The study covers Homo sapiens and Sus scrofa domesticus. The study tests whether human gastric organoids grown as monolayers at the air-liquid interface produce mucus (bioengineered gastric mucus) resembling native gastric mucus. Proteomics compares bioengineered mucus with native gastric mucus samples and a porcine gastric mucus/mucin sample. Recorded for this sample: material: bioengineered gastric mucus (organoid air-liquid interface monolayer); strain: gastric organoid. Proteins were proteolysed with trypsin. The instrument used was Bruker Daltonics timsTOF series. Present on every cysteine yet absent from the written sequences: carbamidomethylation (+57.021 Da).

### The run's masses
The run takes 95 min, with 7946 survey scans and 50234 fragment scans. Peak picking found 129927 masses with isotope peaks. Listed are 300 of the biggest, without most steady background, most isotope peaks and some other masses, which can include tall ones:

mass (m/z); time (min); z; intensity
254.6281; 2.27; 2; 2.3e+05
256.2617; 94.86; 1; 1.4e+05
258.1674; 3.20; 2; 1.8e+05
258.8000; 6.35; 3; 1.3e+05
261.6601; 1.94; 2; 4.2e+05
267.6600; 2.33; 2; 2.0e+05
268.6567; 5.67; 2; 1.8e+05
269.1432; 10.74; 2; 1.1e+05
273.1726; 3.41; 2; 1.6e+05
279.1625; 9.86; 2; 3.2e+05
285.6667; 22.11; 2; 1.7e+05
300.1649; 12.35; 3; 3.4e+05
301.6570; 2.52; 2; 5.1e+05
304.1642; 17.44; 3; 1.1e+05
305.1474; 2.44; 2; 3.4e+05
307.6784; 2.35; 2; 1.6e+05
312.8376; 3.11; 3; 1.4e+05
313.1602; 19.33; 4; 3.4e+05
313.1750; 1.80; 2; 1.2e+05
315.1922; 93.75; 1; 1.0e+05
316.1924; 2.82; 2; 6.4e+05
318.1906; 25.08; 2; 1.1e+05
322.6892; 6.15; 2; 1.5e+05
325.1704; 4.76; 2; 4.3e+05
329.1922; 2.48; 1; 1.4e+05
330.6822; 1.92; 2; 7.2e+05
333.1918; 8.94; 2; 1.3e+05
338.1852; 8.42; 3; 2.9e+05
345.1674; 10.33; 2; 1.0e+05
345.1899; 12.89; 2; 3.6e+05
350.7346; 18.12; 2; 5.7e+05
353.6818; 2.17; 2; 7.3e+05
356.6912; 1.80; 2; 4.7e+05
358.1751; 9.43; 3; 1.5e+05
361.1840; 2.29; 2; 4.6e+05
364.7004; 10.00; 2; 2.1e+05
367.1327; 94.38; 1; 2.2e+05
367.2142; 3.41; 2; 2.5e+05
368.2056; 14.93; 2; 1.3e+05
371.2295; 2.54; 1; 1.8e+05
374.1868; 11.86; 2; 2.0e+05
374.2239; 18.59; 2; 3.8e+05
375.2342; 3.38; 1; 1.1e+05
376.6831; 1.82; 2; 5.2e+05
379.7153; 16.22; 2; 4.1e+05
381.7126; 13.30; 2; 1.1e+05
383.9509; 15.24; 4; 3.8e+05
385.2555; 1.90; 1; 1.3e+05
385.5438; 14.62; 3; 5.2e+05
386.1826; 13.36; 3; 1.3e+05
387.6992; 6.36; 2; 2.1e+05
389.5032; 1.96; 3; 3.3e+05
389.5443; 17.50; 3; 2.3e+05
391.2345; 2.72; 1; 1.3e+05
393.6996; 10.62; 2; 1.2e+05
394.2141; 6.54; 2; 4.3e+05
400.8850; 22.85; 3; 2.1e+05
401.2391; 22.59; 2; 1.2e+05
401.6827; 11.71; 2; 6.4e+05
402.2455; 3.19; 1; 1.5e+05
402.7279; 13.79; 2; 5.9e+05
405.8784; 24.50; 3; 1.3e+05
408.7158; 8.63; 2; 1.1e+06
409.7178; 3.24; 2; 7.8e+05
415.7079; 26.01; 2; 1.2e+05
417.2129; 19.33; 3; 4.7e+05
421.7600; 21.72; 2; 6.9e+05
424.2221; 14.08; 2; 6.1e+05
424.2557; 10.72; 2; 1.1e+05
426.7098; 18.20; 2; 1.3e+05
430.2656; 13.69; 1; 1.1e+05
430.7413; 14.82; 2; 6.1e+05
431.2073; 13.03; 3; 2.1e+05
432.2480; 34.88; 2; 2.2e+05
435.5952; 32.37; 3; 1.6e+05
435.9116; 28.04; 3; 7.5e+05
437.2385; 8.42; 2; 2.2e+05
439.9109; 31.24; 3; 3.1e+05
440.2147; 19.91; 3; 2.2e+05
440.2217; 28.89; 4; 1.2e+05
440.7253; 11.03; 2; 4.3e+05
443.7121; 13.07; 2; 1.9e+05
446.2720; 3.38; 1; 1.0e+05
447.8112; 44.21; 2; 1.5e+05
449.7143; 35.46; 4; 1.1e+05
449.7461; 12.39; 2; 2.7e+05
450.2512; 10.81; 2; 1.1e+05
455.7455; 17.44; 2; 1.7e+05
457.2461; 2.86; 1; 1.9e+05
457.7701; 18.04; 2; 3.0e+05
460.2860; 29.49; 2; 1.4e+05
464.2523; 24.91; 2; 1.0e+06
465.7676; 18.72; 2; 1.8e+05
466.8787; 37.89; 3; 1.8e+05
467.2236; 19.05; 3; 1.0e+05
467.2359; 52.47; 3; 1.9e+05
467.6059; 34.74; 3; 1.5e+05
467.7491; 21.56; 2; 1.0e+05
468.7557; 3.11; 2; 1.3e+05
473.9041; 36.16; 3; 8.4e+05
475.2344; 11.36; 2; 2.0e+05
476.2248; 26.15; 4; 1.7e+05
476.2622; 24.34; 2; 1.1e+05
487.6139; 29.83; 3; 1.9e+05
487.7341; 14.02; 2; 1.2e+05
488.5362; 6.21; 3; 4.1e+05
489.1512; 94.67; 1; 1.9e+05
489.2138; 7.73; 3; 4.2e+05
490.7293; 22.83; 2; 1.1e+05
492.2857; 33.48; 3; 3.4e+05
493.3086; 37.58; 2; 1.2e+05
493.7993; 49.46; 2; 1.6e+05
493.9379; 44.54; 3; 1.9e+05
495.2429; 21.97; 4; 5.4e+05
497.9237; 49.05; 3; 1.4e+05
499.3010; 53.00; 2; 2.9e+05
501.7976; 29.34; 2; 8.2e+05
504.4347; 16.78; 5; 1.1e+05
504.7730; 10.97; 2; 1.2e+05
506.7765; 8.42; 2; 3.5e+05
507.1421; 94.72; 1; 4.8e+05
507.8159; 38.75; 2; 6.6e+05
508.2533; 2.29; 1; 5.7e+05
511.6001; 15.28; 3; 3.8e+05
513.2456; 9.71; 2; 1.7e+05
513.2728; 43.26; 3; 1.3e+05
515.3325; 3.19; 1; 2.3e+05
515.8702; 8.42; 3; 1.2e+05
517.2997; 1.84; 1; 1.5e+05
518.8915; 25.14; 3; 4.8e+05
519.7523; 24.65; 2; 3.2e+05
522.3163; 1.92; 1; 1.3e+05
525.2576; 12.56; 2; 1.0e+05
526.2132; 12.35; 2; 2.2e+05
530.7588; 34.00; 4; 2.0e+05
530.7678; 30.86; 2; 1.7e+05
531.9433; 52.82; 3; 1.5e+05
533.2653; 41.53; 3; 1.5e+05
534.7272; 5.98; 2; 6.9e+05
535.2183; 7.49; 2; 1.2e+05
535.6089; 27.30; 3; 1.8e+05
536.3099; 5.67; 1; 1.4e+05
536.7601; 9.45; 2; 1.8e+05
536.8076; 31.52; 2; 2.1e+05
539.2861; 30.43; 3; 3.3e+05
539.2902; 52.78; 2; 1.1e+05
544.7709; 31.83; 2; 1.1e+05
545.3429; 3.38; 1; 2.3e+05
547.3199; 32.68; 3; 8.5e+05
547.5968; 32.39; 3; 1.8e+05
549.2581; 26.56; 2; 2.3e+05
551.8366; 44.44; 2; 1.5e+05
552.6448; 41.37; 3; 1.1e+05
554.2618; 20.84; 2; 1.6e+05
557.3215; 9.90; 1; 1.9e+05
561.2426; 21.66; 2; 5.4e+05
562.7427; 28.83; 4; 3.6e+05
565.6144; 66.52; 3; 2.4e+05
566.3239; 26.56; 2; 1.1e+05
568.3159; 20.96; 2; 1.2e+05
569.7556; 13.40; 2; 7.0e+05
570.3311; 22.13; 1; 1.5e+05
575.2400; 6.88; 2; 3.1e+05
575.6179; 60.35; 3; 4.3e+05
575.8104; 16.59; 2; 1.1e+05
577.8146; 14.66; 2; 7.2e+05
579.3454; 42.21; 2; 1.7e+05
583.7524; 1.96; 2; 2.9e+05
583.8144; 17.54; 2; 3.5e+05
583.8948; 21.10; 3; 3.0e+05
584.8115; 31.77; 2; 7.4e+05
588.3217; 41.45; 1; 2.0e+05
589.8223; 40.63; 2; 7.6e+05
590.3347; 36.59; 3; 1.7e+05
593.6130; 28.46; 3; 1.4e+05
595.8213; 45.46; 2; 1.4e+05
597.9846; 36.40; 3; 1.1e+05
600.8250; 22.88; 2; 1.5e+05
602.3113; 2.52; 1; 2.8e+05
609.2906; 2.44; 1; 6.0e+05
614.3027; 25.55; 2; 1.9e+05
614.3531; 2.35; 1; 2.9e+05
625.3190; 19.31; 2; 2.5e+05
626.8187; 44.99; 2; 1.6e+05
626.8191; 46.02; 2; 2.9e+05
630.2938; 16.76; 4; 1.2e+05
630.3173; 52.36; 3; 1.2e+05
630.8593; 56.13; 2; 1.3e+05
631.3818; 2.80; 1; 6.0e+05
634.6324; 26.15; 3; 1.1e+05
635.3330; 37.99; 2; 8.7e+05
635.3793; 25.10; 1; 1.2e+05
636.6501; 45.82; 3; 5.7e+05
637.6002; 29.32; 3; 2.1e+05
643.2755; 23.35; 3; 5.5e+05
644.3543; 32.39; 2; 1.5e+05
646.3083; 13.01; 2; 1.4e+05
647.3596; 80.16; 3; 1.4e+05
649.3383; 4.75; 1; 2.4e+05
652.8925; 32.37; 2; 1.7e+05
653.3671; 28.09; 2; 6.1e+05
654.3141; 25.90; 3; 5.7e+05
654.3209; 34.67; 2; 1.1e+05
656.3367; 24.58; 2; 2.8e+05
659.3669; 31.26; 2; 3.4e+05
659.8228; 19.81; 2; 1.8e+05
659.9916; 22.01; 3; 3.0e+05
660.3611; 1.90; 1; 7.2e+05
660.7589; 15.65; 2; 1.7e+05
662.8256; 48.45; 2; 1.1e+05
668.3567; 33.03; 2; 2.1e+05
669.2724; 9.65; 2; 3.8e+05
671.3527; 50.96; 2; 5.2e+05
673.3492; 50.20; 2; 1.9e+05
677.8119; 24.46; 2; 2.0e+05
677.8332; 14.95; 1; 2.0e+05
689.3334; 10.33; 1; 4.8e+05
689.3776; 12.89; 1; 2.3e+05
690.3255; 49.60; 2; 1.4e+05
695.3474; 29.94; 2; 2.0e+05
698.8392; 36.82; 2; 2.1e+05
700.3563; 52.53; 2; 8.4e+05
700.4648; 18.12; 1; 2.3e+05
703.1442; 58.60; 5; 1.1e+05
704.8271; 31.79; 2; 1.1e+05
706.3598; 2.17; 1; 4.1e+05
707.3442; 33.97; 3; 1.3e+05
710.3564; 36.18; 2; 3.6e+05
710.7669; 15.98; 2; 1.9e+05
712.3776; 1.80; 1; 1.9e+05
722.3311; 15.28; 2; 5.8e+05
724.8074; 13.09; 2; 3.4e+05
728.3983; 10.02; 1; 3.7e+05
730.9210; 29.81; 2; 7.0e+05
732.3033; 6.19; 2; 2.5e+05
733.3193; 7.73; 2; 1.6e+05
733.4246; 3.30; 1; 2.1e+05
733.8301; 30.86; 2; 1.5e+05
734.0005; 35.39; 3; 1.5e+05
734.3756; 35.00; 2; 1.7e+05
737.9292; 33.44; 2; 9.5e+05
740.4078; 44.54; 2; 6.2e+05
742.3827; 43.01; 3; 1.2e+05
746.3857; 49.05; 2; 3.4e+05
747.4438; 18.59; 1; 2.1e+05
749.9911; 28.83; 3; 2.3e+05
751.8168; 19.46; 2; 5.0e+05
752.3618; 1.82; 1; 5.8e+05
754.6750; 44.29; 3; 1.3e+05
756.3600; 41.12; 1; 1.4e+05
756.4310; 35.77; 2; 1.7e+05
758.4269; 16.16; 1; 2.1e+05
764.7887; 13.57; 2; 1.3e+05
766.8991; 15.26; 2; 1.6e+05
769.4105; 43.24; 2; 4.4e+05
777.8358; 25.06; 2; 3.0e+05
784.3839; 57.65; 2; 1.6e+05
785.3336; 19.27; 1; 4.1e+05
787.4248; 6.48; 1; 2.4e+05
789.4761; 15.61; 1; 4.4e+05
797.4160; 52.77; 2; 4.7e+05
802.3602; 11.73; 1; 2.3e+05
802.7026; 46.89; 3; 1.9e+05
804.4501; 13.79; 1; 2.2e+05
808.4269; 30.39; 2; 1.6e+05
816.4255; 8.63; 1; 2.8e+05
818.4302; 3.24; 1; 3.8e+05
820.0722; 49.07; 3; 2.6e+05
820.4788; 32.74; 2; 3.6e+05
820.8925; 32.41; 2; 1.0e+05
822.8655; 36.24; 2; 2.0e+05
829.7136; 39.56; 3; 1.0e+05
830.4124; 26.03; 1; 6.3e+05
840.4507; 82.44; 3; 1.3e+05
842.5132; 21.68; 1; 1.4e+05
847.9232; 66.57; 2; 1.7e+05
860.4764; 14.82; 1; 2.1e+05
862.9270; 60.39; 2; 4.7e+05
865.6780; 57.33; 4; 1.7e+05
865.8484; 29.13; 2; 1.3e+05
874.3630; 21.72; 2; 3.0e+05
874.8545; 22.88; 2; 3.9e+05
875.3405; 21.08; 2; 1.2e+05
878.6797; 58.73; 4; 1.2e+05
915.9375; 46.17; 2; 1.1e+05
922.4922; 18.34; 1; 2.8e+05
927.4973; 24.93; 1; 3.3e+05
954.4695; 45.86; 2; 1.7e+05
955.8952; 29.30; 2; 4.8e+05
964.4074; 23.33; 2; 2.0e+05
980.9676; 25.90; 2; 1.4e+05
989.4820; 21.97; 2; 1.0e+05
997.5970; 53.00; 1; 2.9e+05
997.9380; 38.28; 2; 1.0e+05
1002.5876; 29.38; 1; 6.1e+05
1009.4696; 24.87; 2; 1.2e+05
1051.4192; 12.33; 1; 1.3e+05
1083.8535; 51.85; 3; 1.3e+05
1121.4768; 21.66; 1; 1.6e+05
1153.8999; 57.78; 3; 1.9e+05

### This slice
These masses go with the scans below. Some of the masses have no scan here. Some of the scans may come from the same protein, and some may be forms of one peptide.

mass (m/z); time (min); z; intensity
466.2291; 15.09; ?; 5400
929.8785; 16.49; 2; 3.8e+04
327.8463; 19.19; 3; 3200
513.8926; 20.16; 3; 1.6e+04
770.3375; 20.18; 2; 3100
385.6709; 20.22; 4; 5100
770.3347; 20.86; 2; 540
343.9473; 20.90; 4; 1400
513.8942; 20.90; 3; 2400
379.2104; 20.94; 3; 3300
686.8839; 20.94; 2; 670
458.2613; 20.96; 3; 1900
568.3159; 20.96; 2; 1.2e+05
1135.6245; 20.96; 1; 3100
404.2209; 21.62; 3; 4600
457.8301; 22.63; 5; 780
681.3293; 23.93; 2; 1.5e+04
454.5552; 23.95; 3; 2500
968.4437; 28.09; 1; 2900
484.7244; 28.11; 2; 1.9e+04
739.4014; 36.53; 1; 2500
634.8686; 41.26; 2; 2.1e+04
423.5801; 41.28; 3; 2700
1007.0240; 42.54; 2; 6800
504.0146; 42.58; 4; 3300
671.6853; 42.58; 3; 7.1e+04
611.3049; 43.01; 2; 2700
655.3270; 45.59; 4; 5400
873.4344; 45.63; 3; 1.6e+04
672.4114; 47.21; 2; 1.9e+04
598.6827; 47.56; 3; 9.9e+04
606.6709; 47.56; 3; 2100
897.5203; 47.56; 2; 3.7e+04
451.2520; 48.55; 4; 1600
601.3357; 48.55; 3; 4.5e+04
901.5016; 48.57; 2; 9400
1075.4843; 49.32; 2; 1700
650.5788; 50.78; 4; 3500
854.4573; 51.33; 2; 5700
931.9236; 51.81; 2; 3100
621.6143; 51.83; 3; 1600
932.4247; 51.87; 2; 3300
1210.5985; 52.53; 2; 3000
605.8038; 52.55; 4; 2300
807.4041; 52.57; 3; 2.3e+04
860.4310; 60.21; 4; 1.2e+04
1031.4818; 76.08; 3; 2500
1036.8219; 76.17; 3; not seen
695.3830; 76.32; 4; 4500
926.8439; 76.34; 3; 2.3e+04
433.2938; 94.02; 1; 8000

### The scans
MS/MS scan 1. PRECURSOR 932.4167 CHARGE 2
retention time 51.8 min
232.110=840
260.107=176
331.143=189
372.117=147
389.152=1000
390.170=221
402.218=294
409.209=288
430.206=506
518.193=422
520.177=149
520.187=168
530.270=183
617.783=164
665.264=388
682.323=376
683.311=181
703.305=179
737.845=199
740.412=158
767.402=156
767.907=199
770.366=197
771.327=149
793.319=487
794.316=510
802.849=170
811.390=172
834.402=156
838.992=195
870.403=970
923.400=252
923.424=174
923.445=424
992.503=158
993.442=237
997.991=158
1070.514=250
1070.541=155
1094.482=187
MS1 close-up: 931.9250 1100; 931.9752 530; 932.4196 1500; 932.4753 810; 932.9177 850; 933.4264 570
Possible peptides:
- CVEEFQSLTSCLDFK selected as M+1 [80%]
- CVEEFQ(+0.98)SLTSCLDFK [10%]
From: Apolipoprotein M (APOM, Q2LE37, Sus scrofa)
Annotation, assuming the first: 409.209 y(3), 682.323 y(5), 870.403 y(7), 1070.514 y(9), 737.845 y(12)++, 260.107 b(2), 389.152 b(3), 518.193 b(4), 665.264 b(5), 793.319 b(6), 993.442 b(8), 1094.482 b(9), 232.110 a(2), 923.400 precursor-NH3++, 794.316 b(6) iso1

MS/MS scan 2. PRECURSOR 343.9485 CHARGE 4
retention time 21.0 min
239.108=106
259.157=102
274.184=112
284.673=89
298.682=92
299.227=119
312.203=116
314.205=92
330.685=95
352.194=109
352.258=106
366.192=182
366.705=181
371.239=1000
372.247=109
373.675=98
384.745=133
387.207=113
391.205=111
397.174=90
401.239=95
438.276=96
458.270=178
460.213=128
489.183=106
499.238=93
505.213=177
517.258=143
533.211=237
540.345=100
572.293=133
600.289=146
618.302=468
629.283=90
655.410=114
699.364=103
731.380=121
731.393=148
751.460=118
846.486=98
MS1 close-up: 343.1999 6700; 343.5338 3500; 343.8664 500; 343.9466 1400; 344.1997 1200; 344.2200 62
Possible peptides:
- IQ(+0.98)HHTLLASPVR [90%]
From: Alpha-2-macroglobulin (A2M, Q7SIH1, Bos taurus), a common contaminant
Annotation: 274.184 y(2), 371.239 y(3), 458.270 y(4), 517.258 b(4), 618.302 b(5), 731.380 b(6), 366.192 b(6)++, 499.238 b(4)-H2O, 600.289 b(5)-H2O, 352.194 a(3), 505.213 int. Q(+0.98)HHT

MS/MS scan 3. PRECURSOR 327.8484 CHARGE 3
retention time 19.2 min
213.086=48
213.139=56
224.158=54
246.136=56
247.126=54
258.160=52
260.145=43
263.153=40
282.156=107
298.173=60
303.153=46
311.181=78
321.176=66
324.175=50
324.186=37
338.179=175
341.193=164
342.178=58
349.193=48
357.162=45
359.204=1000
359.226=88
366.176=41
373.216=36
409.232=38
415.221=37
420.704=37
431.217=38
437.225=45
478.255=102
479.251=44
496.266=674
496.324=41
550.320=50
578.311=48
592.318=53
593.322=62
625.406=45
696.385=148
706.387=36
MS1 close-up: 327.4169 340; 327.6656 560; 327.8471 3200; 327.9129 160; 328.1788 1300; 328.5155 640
Possible peptides:
- WVSLHPSR [90%]
From: Complement factor H (CFH, A0A8D0X6H7, Sus scrofa)
Annotation: 359.204 y(3), 496.266 y(4), 696.385 y(6), 341.193 y(3)-H2O, 342.178 y(3)-NH3, 478.255 y(4)-H2O, 592.318 y(5)-NH3, 258.160 a(2)

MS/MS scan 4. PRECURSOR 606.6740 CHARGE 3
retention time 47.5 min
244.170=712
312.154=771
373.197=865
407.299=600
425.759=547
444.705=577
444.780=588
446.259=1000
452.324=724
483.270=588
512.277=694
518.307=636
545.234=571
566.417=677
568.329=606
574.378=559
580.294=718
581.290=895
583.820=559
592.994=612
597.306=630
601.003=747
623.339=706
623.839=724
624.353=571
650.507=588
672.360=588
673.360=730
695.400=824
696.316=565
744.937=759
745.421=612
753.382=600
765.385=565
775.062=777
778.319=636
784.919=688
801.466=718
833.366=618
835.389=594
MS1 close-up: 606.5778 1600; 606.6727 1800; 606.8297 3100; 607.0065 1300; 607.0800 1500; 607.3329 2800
Possible peptides:
- DTIIKPLLVEPEGLEK with an aluminium ion in place of three protons (+23.958 Da) (unlocalised) [35%]
- something else [65%]
From: Alpha-2-macroglobulin (A2M, Q7SIH1, Bos taurus), a common contaminant, if the peptide is right
Annotation: 446.259 y(4), 672.360 y(6), 801.466 y(14)++, 312.154 b(3)-H2O, 601.003 precursor-NH3+++

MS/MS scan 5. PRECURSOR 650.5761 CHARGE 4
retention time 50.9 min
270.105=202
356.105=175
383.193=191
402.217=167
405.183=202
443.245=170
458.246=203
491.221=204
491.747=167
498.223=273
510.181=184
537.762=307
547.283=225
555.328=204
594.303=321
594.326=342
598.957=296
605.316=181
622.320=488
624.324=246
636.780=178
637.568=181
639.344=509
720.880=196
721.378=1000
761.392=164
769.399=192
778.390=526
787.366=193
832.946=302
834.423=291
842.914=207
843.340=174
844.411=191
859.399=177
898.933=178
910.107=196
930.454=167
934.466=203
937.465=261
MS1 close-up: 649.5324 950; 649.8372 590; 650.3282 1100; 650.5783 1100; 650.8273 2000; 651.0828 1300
Possible peptides:
- QKPDGIFQEDGPVIHQEMIGGFR selected as M+1 [80%]
- QKPDGIFQ(+0.98)EDGPVIHQEMIGGFR [5%]
From: Complement C3 (C3, Q2UVX4, Bos taurus), a common contaminant
Annotation, assuming the first: 937.465 y(8), 537.762 y(9)++, 594.303 y(10)++, 720.880 y(13)++, 778.390 y(14)++, 842.914 y(15)++, 639.344 b(6), 622.320 b(6)-NH3, 769.399 b(7)-NH3, 383.193 int. PDGI, 721.378 y(13)++ iso1

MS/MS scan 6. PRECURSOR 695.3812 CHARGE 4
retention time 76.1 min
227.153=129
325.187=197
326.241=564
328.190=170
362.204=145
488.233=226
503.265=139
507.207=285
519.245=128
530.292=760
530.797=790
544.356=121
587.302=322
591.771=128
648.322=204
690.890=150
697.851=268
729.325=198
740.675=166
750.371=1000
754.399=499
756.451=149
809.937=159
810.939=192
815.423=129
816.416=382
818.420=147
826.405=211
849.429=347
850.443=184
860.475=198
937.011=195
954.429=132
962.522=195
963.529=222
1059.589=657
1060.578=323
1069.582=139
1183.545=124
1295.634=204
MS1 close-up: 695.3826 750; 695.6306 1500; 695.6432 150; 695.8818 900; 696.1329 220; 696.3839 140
Possible peptides:
- IVLLDESFHPLNELVPLVYVEDPK [90%]
From: Alpha-2-macroglobulin (A2M, Q7SIH1, Bos taurus), a common contaminant
Annotation: 488.233 y(4), 587.302 y(5), 750.371 y(6), 849.429 y(7), 962.522 y(8), 1059.589 y(9), 530.292 y(9)++, 818.420 y(21)+++, 326.241 b(3), 754.399 b(13)++, 810.939 b(14)++, 860.475 b(15)++, 690.890 precursor-H2O++++, 325.187 int. PLN, 507.207 int. YVED, 530.797 y(9)++ iso1, 963.529 y(8) iso1

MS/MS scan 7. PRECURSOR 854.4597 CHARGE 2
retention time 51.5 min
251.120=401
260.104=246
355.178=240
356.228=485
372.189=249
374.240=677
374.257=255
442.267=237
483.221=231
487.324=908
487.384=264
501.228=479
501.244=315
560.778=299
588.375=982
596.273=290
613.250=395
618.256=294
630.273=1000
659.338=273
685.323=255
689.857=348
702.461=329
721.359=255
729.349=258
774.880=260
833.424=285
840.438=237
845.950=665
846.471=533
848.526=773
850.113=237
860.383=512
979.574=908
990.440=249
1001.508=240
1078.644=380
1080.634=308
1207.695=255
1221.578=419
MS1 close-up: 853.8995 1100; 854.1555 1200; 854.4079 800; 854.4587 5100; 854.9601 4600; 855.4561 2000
Possible peptides:
- SPTSQEVMFLTIQVK [99%]
From: Alpha-2-macroglobulin (A2M, Q7SIH1, Bos taurus), a common contaminant
Annotation: 374.240 y(3), 487.324 y(4), 588.375 y(5), 848.526 y(7), 979.574 y(8), 1078.644 y(9), 1207.695 y(10), 501.228 b(5), 630.273 b(6), 729.349 b(7), 860.383 b(8), 1221.578 b(11), 356.228 y(3)-H2O, 483.221 b(5)-H2O, 613.250 b(6)-NH3, 990.440 b(9)-NH3, 845.950 precursor-NH3++, 442.267 int. TIQV

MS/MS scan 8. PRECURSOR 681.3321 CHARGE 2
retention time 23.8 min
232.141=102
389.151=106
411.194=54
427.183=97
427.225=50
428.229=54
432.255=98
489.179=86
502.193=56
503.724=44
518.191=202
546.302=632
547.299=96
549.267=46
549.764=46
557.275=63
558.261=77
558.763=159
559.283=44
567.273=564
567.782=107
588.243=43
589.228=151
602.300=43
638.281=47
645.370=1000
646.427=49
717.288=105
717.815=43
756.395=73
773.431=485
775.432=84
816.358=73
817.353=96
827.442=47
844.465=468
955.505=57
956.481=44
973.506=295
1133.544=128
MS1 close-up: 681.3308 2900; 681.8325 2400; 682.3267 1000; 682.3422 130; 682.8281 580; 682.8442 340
Possible peptides:
- DICEAQVNSLGR [99%]
From: Complement C3 (C3, Q2UVX4, Bos taurus), a common contaminant
Annotation: 232.141 y(2), 432.255 y(4), 546.302 y(5), 645.370 y(6), 773.431 y(7), 844.465 y(8), 973.506 y(9), 1133.544 y(10), 567.273 y(10)++, 389.151 b(3), 518.191 b(4), 589.228 b(5), 717.288 b(6), 816.358 b(7), 756.395 y(7)-NH3, 827.442 y(8)-NH3, 955.505 y(9)-H2O, 956.481 y(9)-NH3, 558.261 y(10)-H2O++, 558.763 y(10)-NH3++, 489.179 int. CEAQ

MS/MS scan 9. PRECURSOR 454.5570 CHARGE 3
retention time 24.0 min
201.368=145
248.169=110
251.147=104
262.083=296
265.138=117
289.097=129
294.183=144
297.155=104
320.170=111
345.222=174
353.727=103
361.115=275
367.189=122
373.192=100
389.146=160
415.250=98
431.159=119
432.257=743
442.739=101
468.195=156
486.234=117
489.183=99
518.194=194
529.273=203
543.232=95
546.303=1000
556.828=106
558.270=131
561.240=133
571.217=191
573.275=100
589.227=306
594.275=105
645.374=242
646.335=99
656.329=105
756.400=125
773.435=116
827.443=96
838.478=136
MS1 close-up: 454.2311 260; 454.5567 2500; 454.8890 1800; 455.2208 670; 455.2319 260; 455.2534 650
Same neutral mass as scan 8, at another charge and at about the same time. The peaks in common include scan 8's b(3), b(4), b(5), y(4), y(5), y(6) and y(7).
Possible peptides:
- DICEAQVNSLGR [99%]
From: Complement C3 (C3, Q2UVX4, Bos taurus), a common contaminant
Annotation: 345.222 y(3), 432.257 y(4), 546.303 y(5), 645.374 y(6), 773.435 y(7), 389.146 b(3), 518.194 b(4), 589.227 b(5), 529.273 y(5)-NH3, 265.138 y(5)-NH3++, 756.400 y(7)-NH3, 827.443 y(8)-NH3, 558.270 y(10)-H2O++, 571.217 b(5)-H2O

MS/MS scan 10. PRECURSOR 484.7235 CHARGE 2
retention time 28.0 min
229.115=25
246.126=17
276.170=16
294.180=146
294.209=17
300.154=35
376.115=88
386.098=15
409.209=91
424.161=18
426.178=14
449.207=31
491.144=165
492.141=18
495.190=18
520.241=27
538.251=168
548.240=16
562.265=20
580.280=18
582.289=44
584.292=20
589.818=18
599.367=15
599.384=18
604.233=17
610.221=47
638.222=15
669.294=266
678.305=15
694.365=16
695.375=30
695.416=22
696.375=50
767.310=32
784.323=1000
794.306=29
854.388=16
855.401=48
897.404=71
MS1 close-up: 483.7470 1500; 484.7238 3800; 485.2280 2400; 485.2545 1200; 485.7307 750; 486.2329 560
Possible peptides:
- ALDMEN(+0.98)FK [99%]
From: Inter-alpha-trypsin inhibitor heavy chain H2 (ITIH2, O02668, Sus scrofa)
Annotation: 294.180 y(2), 409.209 y(3), 538.251 y(4), 669.294 y(5), 784.323 y(6), 897.404 y(7), 449.207 y(7)++, 300.154 b(3), 276.170 y(2)-H2O, 520.241 y(4)-H2O, 376.115 int. DME, 491.144 int. DMEN(+0.98)

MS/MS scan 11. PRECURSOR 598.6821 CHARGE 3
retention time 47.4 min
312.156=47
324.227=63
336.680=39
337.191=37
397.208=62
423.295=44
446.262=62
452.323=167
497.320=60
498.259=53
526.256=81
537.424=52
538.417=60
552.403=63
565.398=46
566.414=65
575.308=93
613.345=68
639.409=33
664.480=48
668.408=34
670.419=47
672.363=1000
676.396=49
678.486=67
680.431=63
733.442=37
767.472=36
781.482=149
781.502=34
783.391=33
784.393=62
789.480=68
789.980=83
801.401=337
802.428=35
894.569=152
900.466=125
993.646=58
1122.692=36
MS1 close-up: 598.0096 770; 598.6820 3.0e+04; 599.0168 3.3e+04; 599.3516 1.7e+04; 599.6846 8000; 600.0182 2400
Possible peptides:
- DTIIKPLLVEPEGLEK [99%]
From: Alpha-2-macroglobulin (A2M, Q7SIH1, Bos taurus), a common contaminant
Annotation: 446.262 y(4), 575.308 y(5), 672.363 y(6), 336.680 y(6)++, 801.401 y(7), 900.466 y(8), 676.396 y(12)++, 789.480 y(14)++, 668.408 b(6), 781.482 b(7), 894.569 b(8), 993.646 b(9), 497.320 b(9)++, 1122.692 b(10), 783.391 y(7)-H2O, 312.156 b(3)-H2O, 324.227 int. PLL, 397.208 int. PEGL, 423.295 int. PLLV, 452.323 int. IIKP, 526.256 int. PEGLE, 789.980 y(14)++ iso1

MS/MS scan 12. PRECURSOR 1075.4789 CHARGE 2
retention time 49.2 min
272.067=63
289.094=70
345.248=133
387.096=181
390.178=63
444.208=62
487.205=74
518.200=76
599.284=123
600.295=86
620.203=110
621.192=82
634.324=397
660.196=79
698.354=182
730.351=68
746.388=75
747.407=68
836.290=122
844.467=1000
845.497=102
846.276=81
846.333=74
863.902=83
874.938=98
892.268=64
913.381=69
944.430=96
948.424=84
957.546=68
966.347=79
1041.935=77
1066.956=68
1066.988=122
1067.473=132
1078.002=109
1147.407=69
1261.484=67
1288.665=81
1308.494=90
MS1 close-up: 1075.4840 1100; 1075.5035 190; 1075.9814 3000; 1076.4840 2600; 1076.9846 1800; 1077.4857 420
Possible peptides:
- ECDTN(+0.98)GWTNNIPLCEVVK [80%]
- ECDTNGWTNN(+0.98)IPLCEVVK [5%]
- something else [15%]
From: Complement factor H (CFH, A0A8D0X6H7, Sus scrofa)
Annotation, assuming the first: 345.248 y(3), 634.324 y(5), 747.407 y(6), 844.467 y(7), 957.546 y(8), 621.192 b(5), 272.067 b(2)-H2O, 387.096 b(3)-H2O, 660.196 b(6)-H2O, 846.276 b(7)-H2O, 1066.956 precursor-NH3++, 599.284 int. PLCEV, 698.354 int. PLCEVV

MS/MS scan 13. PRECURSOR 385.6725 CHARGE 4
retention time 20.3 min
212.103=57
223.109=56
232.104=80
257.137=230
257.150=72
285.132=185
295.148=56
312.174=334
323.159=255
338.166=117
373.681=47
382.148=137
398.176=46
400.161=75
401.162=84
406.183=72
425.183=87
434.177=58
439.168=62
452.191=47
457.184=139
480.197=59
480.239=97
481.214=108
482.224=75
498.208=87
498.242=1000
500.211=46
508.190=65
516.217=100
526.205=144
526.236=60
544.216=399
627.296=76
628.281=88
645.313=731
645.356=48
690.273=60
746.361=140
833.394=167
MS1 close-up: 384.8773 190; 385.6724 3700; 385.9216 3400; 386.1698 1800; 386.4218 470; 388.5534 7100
Possible peptides:
- HFDGSYSTFGEHR [99%]
From: Alpha-2-macroglobulin (A2M, Q7SIH1, Bos taurus), a common contaminant
Annotation: 312.174 y(2), 498.242 y(4), 645.313 y(5), 323.159 y(5)++, 746.361 y(6), 373.681 y(6)++, 833.394 y(7), 628.281 y(11)++, 285.132 b(2), 400.161 b(3), 457.184 b(4), 544.216 b(5), 295.148 y(2)-NH3, 480.239 y(4)-H2O, 481.214 y(4)-NH3, 627.296 y(5)-H2O, 382.148 b(3)-H2O, 439.168 b(4)-H2O, 526.205 b(5)-H2O, 257.137 a(2), 516.217 a(5)

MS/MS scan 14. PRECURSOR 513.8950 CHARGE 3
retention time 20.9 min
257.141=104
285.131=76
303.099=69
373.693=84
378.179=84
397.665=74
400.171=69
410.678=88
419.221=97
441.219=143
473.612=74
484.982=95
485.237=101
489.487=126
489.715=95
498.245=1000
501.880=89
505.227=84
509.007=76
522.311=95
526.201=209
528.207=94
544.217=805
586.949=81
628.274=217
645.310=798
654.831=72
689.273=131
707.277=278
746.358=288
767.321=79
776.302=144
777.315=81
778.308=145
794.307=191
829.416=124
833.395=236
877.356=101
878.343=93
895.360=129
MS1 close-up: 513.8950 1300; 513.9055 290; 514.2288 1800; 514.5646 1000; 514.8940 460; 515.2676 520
The same neutral mass as scan 13, at another charge. The peaks in common include that scan's b(2), b(5), y(4), y(5), y(6), y(7) and y(11)++.
Possible peptides:
- HFDGSYSTFGEHR [99%]
From: Alpha-2-macroglobulin (A2M, Q7SIH1, Bos taurus), a common contaminant
Annotation: 441.219 y(3), 498.245 y(4), 645.310 y(5), 746.358 y(6), 833.395 y(7), 628.274 y(11)++, 285.131 b(2), 544.217 b(5), 707.277 b(6), 794.307 b(7), 397.665 b(7)++, 895.360 b(8), 489.715 y(8)-H2O++, 526.201 b(5)-H2O, 689.273 b(6)-H2O, 776.302 b(7)-H2O, 877.356 b(8)-H2O, 257.141 a(2)

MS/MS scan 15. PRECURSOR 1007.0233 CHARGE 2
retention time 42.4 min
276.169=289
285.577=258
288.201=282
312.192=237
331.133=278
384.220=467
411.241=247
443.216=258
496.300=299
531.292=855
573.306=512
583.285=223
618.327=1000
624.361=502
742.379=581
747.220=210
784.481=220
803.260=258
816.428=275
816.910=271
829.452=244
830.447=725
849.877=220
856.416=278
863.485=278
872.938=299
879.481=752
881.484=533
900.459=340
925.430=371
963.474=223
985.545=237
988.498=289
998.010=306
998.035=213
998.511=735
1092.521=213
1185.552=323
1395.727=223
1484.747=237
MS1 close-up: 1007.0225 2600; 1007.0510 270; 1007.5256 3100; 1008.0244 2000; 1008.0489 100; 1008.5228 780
Possible peptides:
- VGLNFSPGQSFPASQAHLR [90%]
From: Alpha-2-macroglobulin (A2M, Q7SIH1, Bos taurus), a common contaminant
Annotation: 288.201 y(2), 496.300 y(4), 624.361 y(5), 879.481 y(8), 1395.727 y(13), 384.220 b(4), 531.292 b(5), 618.327 b(6), 900.459 b(9), 998.010 precursor-H2O++, 998.511 precursor-NH3++

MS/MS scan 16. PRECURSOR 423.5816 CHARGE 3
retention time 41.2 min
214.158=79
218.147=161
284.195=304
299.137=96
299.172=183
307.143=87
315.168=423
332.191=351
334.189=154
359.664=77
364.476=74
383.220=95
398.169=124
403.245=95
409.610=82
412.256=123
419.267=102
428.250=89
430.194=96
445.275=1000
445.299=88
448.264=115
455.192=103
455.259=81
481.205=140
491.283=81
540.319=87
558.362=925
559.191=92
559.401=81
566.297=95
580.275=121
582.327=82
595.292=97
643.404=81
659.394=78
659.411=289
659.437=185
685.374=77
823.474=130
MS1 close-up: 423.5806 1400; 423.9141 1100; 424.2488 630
Possible peptides:
- LVAYYTLINAK [99%]
From: Complement C3 (C3, Q2UVX4, Bos taurus), a common contaminant
Annotation: 218.147 y(2), 332.191 y(3), 445.275 y(4), 558.362 y(5), 659.411 y(6), 284.195 b(3), 315.168 y(3)-NH3, 428.250 y(4)-NH3, 299.172 int. INA, 398.169 int. AYY, 412.256 int. LINA, 491.283 int. YTLI

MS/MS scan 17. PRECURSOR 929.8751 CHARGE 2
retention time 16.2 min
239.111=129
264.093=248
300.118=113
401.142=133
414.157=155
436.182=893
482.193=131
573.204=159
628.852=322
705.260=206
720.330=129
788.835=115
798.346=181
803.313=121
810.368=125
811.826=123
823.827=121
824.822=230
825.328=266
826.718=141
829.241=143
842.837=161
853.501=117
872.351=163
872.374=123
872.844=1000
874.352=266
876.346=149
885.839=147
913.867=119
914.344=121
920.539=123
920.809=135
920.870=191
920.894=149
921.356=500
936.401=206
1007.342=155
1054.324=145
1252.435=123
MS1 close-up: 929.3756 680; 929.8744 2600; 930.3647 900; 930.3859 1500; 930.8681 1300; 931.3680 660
Possible peptides:
- N(+0.98)PSNCYGEESNAVCEK [30%]
- NPSNCYGEESNAVCEK selected as M+1 [25%]
- something else [45%]
From: Alpha-2-macroglobulin (A2M, Q7SIH1, Bos taurus), a common contaminant, if the peptide is right
Annotation, assuming the first: 436.182 y(3), 720.330 y(6), 936.401 y(8), 823.827 y(14)++, 872.351 y(15)++, 300.118 b(3), 414.157 b(4), 920.870 precursor-H2O++, 921.356 precursor-NH3++

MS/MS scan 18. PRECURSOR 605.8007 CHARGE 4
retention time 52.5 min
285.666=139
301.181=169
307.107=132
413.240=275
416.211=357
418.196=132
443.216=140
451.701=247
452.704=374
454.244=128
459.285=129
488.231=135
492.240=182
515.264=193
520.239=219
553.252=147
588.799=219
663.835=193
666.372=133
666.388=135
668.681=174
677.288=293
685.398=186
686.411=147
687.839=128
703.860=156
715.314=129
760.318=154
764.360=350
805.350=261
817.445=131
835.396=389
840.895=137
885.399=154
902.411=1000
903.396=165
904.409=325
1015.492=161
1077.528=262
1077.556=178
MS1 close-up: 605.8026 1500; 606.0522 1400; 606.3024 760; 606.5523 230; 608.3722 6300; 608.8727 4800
Possible peptides:
- KDEFPFALEVQTLPQTCDGPK [99%]
From: Alpha-2-macroglobulin (A2M, Q7SIH1, Bos taurus), a common contaminant
Annotation: 301.181 y(3), 416.211 y(4), 677.288 y(6), 805.350 y(7), 902.411 y(8), 451.701 y(8)++, 1015.492 y(9), 520.239 b(4), 764.360 b(6), 835.396 b(7), 418.196 b(7)++, 1077.528 b(9), 588.799 b(10)++, 663.835 y(12)-NH3++, 492.240 a(4), 413.240 int. ALEV

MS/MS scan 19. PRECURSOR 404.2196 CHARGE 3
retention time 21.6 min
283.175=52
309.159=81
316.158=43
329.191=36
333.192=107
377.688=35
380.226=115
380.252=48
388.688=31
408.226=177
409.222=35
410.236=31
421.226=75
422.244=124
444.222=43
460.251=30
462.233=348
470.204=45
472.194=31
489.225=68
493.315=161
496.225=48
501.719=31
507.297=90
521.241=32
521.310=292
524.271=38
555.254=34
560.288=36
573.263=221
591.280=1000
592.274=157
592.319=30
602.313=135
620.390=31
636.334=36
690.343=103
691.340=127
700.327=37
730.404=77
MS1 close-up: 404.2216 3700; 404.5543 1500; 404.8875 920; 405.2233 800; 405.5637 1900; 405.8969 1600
Possible peptides:
- LPPNVVEESAR [99%]
From: Alpha-2-macroglobulin (A2M, Q7SIH1, Bos taurus), a common contaminant
Annotation: 333.192 y(3), 462.233 y(4), 591.280 y(5), 690.343 y(6), 422.244 b(4), 521.310 b(5), 620.390 b(6), 316.158 y(3)-NH3, 444.222 y(4)-H2O, 573.263 y(5)-H2O, 493.315 a(5), 309.159 int. PPN, 408.226 int. PPNV, 507.297 int. PPNVV

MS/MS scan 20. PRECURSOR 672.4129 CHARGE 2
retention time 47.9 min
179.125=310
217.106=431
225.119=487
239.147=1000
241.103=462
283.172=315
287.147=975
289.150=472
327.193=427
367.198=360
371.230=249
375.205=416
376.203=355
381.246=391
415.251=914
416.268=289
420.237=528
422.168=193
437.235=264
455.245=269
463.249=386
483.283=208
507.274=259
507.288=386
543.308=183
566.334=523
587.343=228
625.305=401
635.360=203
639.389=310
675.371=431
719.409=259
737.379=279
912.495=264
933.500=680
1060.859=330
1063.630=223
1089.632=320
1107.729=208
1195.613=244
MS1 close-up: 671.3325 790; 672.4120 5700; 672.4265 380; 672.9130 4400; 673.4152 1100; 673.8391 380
Possible peptides: unidentified

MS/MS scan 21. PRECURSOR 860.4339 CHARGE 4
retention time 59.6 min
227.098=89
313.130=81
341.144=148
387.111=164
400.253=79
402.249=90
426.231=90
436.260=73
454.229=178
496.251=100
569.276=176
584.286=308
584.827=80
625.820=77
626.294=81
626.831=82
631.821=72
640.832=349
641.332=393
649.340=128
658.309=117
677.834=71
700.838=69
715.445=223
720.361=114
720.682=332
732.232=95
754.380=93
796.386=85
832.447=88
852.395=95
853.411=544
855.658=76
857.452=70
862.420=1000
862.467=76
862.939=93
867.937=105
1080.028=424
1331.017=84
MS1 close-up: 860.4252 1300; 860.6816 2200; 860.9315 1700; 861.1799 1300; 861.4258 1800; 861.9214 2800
Possible peptides:
- DLPFWPPKEGIYSHPESTTSLHKPSFPSEK [60%]
- something else [40%]
From: Leucine-rich repeat and guanylate kinase domain-containing protein (A0A8D0NYD0, Sus scrofa), if the peptide is right
Annotation: 1080.028 y(19)++, 720.361 y(19)+++, 853.411 b(7), 584.286 b(10)++, 640.832 b(11)++, 631.821 b(11)-H2O++, 641.332 b(11)++ iso1

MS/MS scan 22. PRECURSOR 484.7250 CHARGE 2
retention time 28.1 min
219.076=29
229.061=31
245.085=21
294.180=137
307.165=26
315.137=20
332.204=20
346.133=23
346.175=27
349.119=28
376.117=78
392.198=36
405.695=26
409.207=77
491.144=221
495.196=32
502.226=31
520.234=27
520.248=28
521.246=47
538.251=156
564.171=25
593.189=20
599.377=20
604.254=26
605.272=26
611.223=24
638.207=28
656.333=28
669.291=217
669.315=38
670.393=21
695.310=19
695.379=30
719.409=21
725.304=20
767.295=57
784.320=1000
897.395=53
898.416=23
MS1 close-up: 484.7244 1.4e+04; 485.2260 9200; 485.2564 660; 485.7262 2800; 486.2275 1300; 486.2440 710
Same precursor as scan 10 and at about the same time. Recurring here: scan 10's y(2), y(3), y(4), y(5), y(6) and y(7).
Possible peptides:
- ALDMEN(+0.98)FK [99%]
From: Inter-alpha-trypsin inhibitor heavy chain H2 (ITIH2, O02668, Sus scrofa)
Annotation: 294.180 y(2), 409.207 y(3), 538.251 y(4), 669.291 y(5), 784.320 y(6), 897.395 y(7), 520.234 y(4)-H2O, 767.295 y(6)-NH3, 376.117 int. DME, 491.144 int. DMEN(+0.98)

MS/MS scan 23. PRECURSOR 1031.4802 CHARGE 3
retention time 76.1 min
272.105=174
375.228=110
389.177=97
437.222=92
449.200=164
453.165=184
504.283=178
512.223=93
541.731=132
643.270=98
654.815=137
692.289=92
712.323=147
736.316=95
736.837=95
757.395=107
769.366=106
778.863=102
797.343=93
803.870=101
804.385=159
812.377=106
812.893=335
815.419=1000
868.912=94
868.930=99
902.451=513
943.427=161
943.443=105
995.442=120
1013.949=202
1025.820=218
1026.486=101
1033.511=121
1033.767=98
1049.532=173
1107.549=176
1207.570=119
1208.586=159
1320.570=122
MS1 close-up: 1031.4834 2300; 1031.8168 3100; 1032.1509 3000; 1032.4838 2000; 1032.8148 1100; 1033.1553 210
Possible peptides:
- YLGDQDATMSILDISMMTGFSPDVEDLK [90%]
From: Complement C3 (C3, Q2UVX4, Bos taurus), a common contaminant
Annotation: 375.228 y(3), 815.419 y(7), 902.451 y(8), 1049.532 y(9), 1207.570 y(11), 778.863 y(14)++, 449.200 b(4), 692.289 b(6), 1025.820 precursor-NH3+++

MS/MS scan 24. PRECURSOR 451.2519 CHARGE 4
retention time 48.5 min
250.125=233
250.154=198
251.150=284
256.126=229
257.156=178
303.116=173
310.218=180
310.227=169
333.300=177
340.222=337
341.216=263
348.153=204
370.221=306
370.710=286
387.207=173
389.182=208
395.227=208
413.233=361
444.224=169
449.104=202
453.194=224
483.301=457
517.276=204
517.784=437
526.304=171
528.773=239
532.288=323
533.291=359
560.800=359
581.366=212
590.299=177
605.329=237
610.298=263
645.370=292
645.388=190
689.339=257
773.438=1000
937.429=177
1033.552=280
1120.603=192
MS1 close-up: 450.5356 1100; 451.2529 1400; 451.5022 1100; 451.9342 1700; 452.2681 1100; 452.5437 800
Possible peptides:
- TGIPIVTSPYQIHFTK [90%]
From: Complement C3 (C3, Q2UVX4, Bos taurus), a common contaminant
Annotation: 395.227 y(3), 532.288 y(4), 645.370 y(5), 773.438 y(6), 1033.552 y(8), 517.276 y(8)++, 560.800 y(9)++, 581.366 b(6), 348.153 int. SPY, 389.182 int. PYQ

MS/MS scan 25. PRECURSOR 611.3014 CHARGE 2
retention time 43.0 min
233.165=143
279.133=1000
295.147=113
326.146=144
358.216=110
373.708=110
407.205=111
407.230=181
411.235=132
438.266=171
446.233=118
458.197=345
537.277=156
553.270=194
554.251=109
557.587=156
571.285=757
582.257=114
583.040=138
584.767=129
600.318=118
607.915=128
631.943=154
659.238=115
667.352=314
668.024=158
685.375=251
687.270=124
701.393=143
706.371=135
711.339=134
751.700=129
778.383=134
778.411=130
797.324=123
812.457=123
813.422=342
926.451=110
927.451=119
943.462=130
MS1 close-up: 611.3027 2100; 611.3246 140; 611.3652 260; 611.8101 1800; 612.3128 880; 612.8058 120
Possible peptides:
- NTQNLLQMPY [65%]
- something else [35%]
From: Alpha-2-macroglobulin (A2M, Q7SIH1, Bos taurus), a common contaminant, if the peptide is right
Annotation: 279.133 y(2), 458.197 b(4), 571.285 b(5), 943.462 b(8), 326.146 b(3)-H2O, 553.270 b(5)-H2O, 554.251 b(5)-NH3, 667.352 b(6)-NH3, 926.451 b(8)-NH3, 927.451 b(8)-NH3 iso1

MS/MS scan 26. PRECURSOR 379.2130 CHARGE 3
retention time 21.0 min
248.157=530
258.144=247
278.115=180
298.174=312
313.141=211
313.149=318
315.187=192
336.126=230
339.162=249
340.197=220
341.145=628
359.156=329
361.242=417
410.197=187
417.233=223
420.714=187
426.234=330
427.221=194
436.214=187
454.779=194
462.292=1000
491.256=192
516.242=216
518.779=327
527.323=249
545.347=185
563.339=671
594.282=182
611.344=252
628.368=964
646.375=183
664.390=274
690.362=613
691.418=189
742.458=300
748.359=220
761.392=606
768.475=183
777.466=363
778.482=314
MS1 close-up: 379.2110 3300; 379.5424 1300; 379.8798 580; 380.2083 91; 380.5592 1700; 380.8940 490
Possible peptides:
- GATEITTTITK [99%]
From: Alpha-2-macroglobulin (A2M, Q7SIH1, Bos taurus), a common contaminant
Annotation: 248.157 y(2), 361.242 y(3), 462.292 y(4), 563.339 y(5), 664.390 y(6), 777.466 y(7), 359.156 b(4), 646.375 y(6)-H2O, 341.145 b(4)-H2O, 417.233 int. ITTT

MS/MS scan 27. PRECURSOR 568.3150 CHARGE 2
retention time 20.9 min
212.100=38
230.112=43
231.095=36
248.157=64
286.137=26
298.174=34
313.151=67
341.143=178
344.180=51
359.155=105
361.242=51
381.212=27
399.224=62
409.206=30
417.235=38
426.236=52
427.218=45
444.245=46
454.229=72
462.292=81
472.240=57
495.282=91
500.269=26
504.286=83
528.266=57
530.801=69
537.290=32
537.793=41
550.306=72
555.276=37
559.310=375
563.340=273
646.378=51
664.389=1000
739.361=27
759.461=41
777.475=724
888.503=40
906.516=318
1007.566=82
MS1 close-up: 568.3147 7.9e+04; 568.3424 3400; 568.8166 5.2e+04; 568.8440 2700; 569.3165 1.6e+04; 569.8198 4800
The same neutral mass as scan 26, at another charge and at about the same time. Shared peaks include scan 26's b(4), y(2), y(3), y(4), y(5), y(6) and y(7).
Possible peptides:
- GATEITTTITK [99%]
From: Alpha-2-macroglobulin (A2M, Q7SIH1, Bos taurus), a common contaminant
Annotation: 248.157 y(2), 361.242 y(3), 462.292 y(4), 563.340 y(5), 664.389 y(6), 777.475 y(7), 906.516 y(8), 1007.566 y(9), 504.286 y(9)++, 230.112 b(3), 359.155 b(4), 472.240 b(5), 646.378 y(6)-H2O, 759.461 y(7)-H2O, 888.503 y(8)-H2O, 495.282 y(9)-H2O++, 530.801 y(10)-H2O++, 212.100 b(3)-H2O, 341.143 b(4)-H2O, 454.229 b(5)-H2O, 555.276 b(6)-H2O, 444.245 a(5), 559.310 precursor-H2O++, 344.180 int. TEI, 417.235 int. ITTT

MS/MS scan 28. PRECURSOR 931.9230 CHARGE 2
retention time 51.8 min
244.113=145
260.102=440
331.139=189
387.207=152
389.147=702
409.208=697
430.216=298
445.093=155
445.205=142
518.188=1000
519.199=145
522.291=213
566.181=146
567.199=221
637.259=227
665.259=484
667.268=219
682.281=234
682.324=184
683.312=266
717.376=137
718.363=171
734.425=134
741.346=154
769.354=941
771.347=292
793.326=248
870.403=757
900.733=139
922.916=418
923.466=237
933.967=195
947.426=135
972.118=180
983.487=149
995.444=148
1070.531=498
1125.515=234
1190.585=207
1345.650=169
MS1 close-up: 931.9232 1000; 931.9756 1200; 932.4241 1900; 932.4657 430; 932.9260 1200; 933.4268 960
Possible peptides:
- CVEEFQSLTSCLDFK [99%]
From: Apolipoprotein M (APOM, Q2LE37, Sus scrofa)
Annotation: 409.208 y(3), 522.291 y(4), 682.324 y(5), 769.354 y(6), 870.403 y(7), 983.487 y(8), 1070.531 y(9), 1345.650 y(11), 260.102 b(2), 389.147 b(3), 518.188 b(4), 665.259 b(5), 793.326 b(6), 922.916 precursor-H2O++

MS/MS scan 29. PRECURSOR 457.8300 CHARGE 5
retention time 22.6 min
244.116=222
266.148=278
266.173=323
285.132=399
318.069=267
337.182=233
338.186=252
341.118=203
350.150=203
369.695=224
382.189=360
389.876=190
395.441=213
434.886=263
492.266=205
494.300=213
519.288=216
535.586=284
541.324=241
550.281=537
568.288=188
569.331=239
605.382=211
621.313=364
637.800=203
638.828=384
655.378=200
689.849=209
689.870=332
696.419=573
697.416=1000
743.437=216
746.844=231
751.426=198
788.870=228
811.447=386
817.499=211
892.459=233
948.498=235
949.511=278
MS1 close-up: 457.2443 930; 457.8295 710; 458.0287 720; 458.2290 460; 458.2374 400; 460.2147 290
Possible peptides:
- HFPPAAATDTAADAHDPARPGAK [90%]
From: Alpha-2-macroglobulin (A2M, Q7SIH1, Bos taurus), a common contaminant
Annotation: 696.419 y(7), 811.447 y(8), 948.498 y(9), 638.828 y(13)++, 285.132 b(2), 382.189 b(3), 550.281 b(5), 621.313 b(6), 788.870 y(16)-NH3++, 350.150 int. HDP

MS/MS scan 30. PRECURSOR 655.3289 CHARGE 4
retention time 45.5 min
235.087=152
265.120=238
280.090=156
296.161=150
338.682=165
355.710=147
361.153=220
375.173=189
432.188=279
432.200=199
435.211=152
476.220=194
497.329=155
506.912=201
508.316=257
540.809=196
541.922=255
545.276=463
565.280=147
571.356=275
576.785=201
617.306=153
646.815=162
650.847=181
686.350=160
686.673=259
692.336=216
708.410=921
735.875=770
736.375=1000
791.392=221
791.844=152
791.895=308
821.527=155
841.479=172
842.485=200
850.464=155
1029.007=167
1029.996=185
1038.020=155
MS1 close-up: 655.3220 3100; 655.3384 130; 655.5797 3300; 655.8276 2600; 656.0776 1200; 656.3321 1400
Possible peptides:
- TMQALPYNTQGNSNNYLHLSVPR [90%]
From: Complement C3 (C3, Q2UVX4, Bos taurus), a common contaminant
Annotation: 571.356 y(5), 708.410 y(6), 735.875 y(13)++, 361.153 b(3), 432.188 b(4), 545.276 b(5), 791.392 y(14)-NH3++, 736.375 y(13)++ iso1, 791.895 y(14)-NH3++ iso1

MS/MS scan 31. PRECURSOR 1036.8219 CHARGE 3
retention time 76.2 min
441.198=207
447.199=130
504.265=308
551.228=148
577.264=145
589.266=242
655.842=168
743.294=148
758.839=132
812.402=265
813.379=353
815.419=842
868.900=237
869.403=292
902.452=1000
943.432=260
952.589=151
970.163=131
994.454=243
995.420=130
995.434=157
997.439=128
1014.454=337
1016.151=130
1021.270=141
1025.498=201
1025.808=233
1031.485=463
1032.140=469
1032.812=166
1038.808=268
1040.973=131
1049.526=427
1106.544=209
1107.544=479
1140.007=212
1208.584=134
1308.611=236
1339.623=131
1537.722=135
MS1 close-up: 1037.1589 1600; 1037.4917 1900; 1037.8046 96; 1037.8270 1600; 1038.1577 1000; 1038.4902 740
Possible peptides:
- YLGDQDATMSILDISM(+15.99)MTGFSPDVEDLK [45%]
- YLGDQDATMSILDISMM(+15.99)TGFSPDVEDLK [45%]
- something else [10%]
From: Complement C3 (C3, Q2UVX4, Bos taurus), a common contaminant
Annotation, assuming the first: 504.265 y(4), 815.419 y(7), 902.452 y(8), 1049.526 y(9), 1106.544 y(10), 577.264 b(5), 995.420 b(9), 1308.611 b(12), 441.198 int. PDVE

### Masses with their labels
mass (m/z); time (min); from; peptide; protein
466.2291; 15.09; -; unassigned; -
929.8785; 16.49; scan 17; N(+0.98)PSNCYGEESNAVCEK (only a guess); A2M of Bos taurus, a contaminant, if the peptide is right
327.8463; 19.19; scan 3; WVSLHPSR; CFH
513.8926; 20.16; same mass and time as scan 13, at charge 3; HFDGSYSTFGEHR; A2M of Bos taurus, a contaminant
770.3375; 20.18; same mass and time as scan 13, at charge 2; HFDGSYSTFGEHR; A2M of Bos taurus, a contaminant
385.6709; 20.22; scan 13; HFDGSYSTFGEHR; A2M of Bos taurus, a contaminant
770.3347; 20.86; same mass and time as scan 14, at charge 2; HFDGSYSTFGEHR; A2M of Bos taurus, a contaminant
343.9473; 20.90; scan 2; IQ(+0.98)HHTLLASPVR; A2M of Bos taurus, a contaminant
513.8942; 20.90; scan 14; HFDGSYSTFGEHR; A2M of Bos taurus, a contaminant
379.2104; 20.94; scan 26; GATEITTTITK; A2M of Bos taurus, a contaminant
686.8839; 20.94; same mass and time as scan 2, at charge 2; IQ(+0.98)HHTLLASPVR; A2M of Bos taurus, a contaminant
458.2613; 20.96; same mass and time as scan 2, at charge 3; IQ(+0.98)HHTLLASPVR; A2M of Bos taurus, a contaminant
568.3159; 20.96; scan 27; GATEITTTITK; A2M of Bos taurus, a contaminant
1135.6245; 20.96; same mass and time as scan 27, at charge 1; GATEITTTITK; A2M of Bos taurus, a contaminant
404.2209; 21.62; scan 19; LPPNVVEESAR; A2M of Bos taurus, a contaminant
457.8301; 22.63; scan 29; HFPPAAATDTAADAHDPARPGAK; A2M of Bos taurus, a contaminant
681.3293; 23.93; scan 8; DICEAQVNSLGR; C3 of Bos taurus, a contaminant
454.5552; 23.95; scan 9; DICEAQVNSLGR; C3 of Bos taurus, a contaminant
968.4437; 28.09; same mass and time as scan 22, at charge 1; ALDMEN(+0.98)FK; ITIH2
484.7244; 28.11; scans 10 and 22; ALDMEN(+0.98)FK; ITIH2
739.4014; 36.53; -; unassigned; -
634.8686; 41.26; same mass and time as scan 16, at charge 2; LVAYYTLINAK; C3 of Bos taurus, a contaminant
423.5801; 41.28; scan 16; LVAYYTLINAK; C3 of Bos taurus, a contaminant
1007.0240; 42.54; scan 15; VGLNFSPGQSFPASQAHLR; A2M of Bos taurus, a contaminant
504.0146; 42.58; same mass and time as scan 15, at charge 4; VGLNFSPGQSFPASQAHLR; A2M of Bos taurus, a contaminant
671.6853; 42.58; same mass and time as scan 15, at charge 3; VGLNFSPGQSFPASQAHLR; A2M of Bos taurus, a contaminant
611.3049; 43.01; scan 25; NTQNLLQMPY (uncertain); A2M of Bos taurus, a contaminant, if the peptide is right
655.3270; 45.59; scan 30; TMQALPYNTQGNSNNYLHLSVPR; C3 of Bos taurus, a contaminant
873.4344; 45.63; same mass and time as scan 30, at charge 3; TMQALPYNTQGNSNNYLHLSVPR; C3 of Bos taurus, a contaminant
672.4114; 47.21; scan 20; likely an ethoxylated polymer, in a series with steps of C2H4O; -
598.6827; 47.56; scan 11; DTIIKPLLVEPEGLEK; A2M of Bos taurus, a contaminant
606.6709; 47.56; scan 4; DTIIKPLLVEPEGLEK with an aluminium ion in place of three protons (+23.958 Da); the site is not settled (only a guess); A2M of Bos taurus, a contaminant, if the peptide is right
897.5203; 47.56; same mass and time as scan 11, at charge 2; DTIIKPLLVEPEGLEK; A2M of Bos taurus, a contaminant
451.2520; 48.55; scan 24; TGIPIVTSPYQIHFTK; C3 of Bos taurus, a contaminant
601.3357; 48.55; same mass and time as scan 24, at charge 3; TGIPIVTSPYQIHFTK; C3 of Bos taurus, a contaminant
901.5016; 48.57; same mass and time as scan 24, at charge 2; TGIPIVTSPYQIHFTK; C3 of Bos taurus, a contaminant
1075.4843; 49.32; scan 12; ECDTN(+0.98)GWTNNIPLCEVVK (site uncertain); CFH
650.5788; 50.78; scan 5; QKPDGIFQEDGPVIHQEMIGGFR selected as M+1 (uncertain); C3 of Bos taurus, a contaminant
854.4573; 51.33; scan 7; SPTSQEVMFLTIQVK; A2M of Bos taurus, a contaminant
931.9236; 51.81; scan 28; CVEEFQSLTSCLDFK; APOM
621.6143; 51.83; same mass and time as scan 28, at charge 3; CVEEFQSLTSCLDFK; APOM
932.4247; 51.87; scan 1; CVEEFQSLTSCLDFK selected as M+1 (uncertain); APOM
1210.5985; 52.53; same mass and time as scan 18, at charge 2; KDEFPFALEVQTLPQTCDGPK; A2M of Bos taurus, a contaminant
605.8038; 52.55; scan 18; KDEFPFALEVQTLPQTCDGPK; A2M of Bos taurus, a contaminant
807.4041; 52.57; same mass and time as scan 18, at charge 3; KDEFPFALEVQTLPQTCDGPK; A2M of Bos taurus, a contaminant
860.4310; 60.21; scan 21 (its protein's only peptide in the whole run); DLPFWPPKEGIYSHPESTTSLHKPSFPSEK (uncertain); Leucine-rich repeat and guanylate kinase domain-containing protein (A0A8D0NYD0), if the peptide is right (rests on one peptide)
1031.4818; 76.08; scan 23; YLGDQDATMSILDISMMTGFSPDVEDLK; C3 of Bos taurus, a contaminant
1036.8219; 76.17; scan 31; YLGDQDATMSILDISM(+15.99)MTGFSPDVEDLK (site uncertain); C3 of Bos taurus, a contaminant
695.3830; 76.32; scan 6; IVLLDESFHPLNELVPLVYVEDPK; A2M of Bos taurus, a contaminant
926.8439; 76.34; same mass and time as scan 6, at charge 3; IVLLDESFHPLNELVPLVYVEDPK; A2M of Bos taurus, a contaminant
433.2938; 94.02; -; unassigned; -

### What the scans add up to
- Scans 2, 6, 7, 11, 13, 14, 15, 18, 19, 26, 27 and 29: 10 peptides of Alpha-2-macroglobulin (A2M, Q7SIH1, Bos taurus), a common contaminant. These scans cover residues 94-108, 148-171, 339-349, 568-586, 699-710, 898-913, 941-963, 972-982, 1057-1069 and 1373-1393 of its 1510 residues. Scans 4, 17 and 25 may belong here too.
- Scans 3 and 12: 2 peptides of Complement factor H (CFH, A0A8D0X6H7, Sus scrofa). These scans cover residues 71-78 and 128-145 of its 1485 residues.
- Scans 5, 8, 9, 16, 23, 24, 30 and 31: 6 peptides of Complement C3 (C3, Q2UVX4, Bos taurus), a common contaminant. These scans cover residues 343-358, 438-460, 529-539, 1111-1133, 1155-1166 and 1391-1418 of its 1661 residues.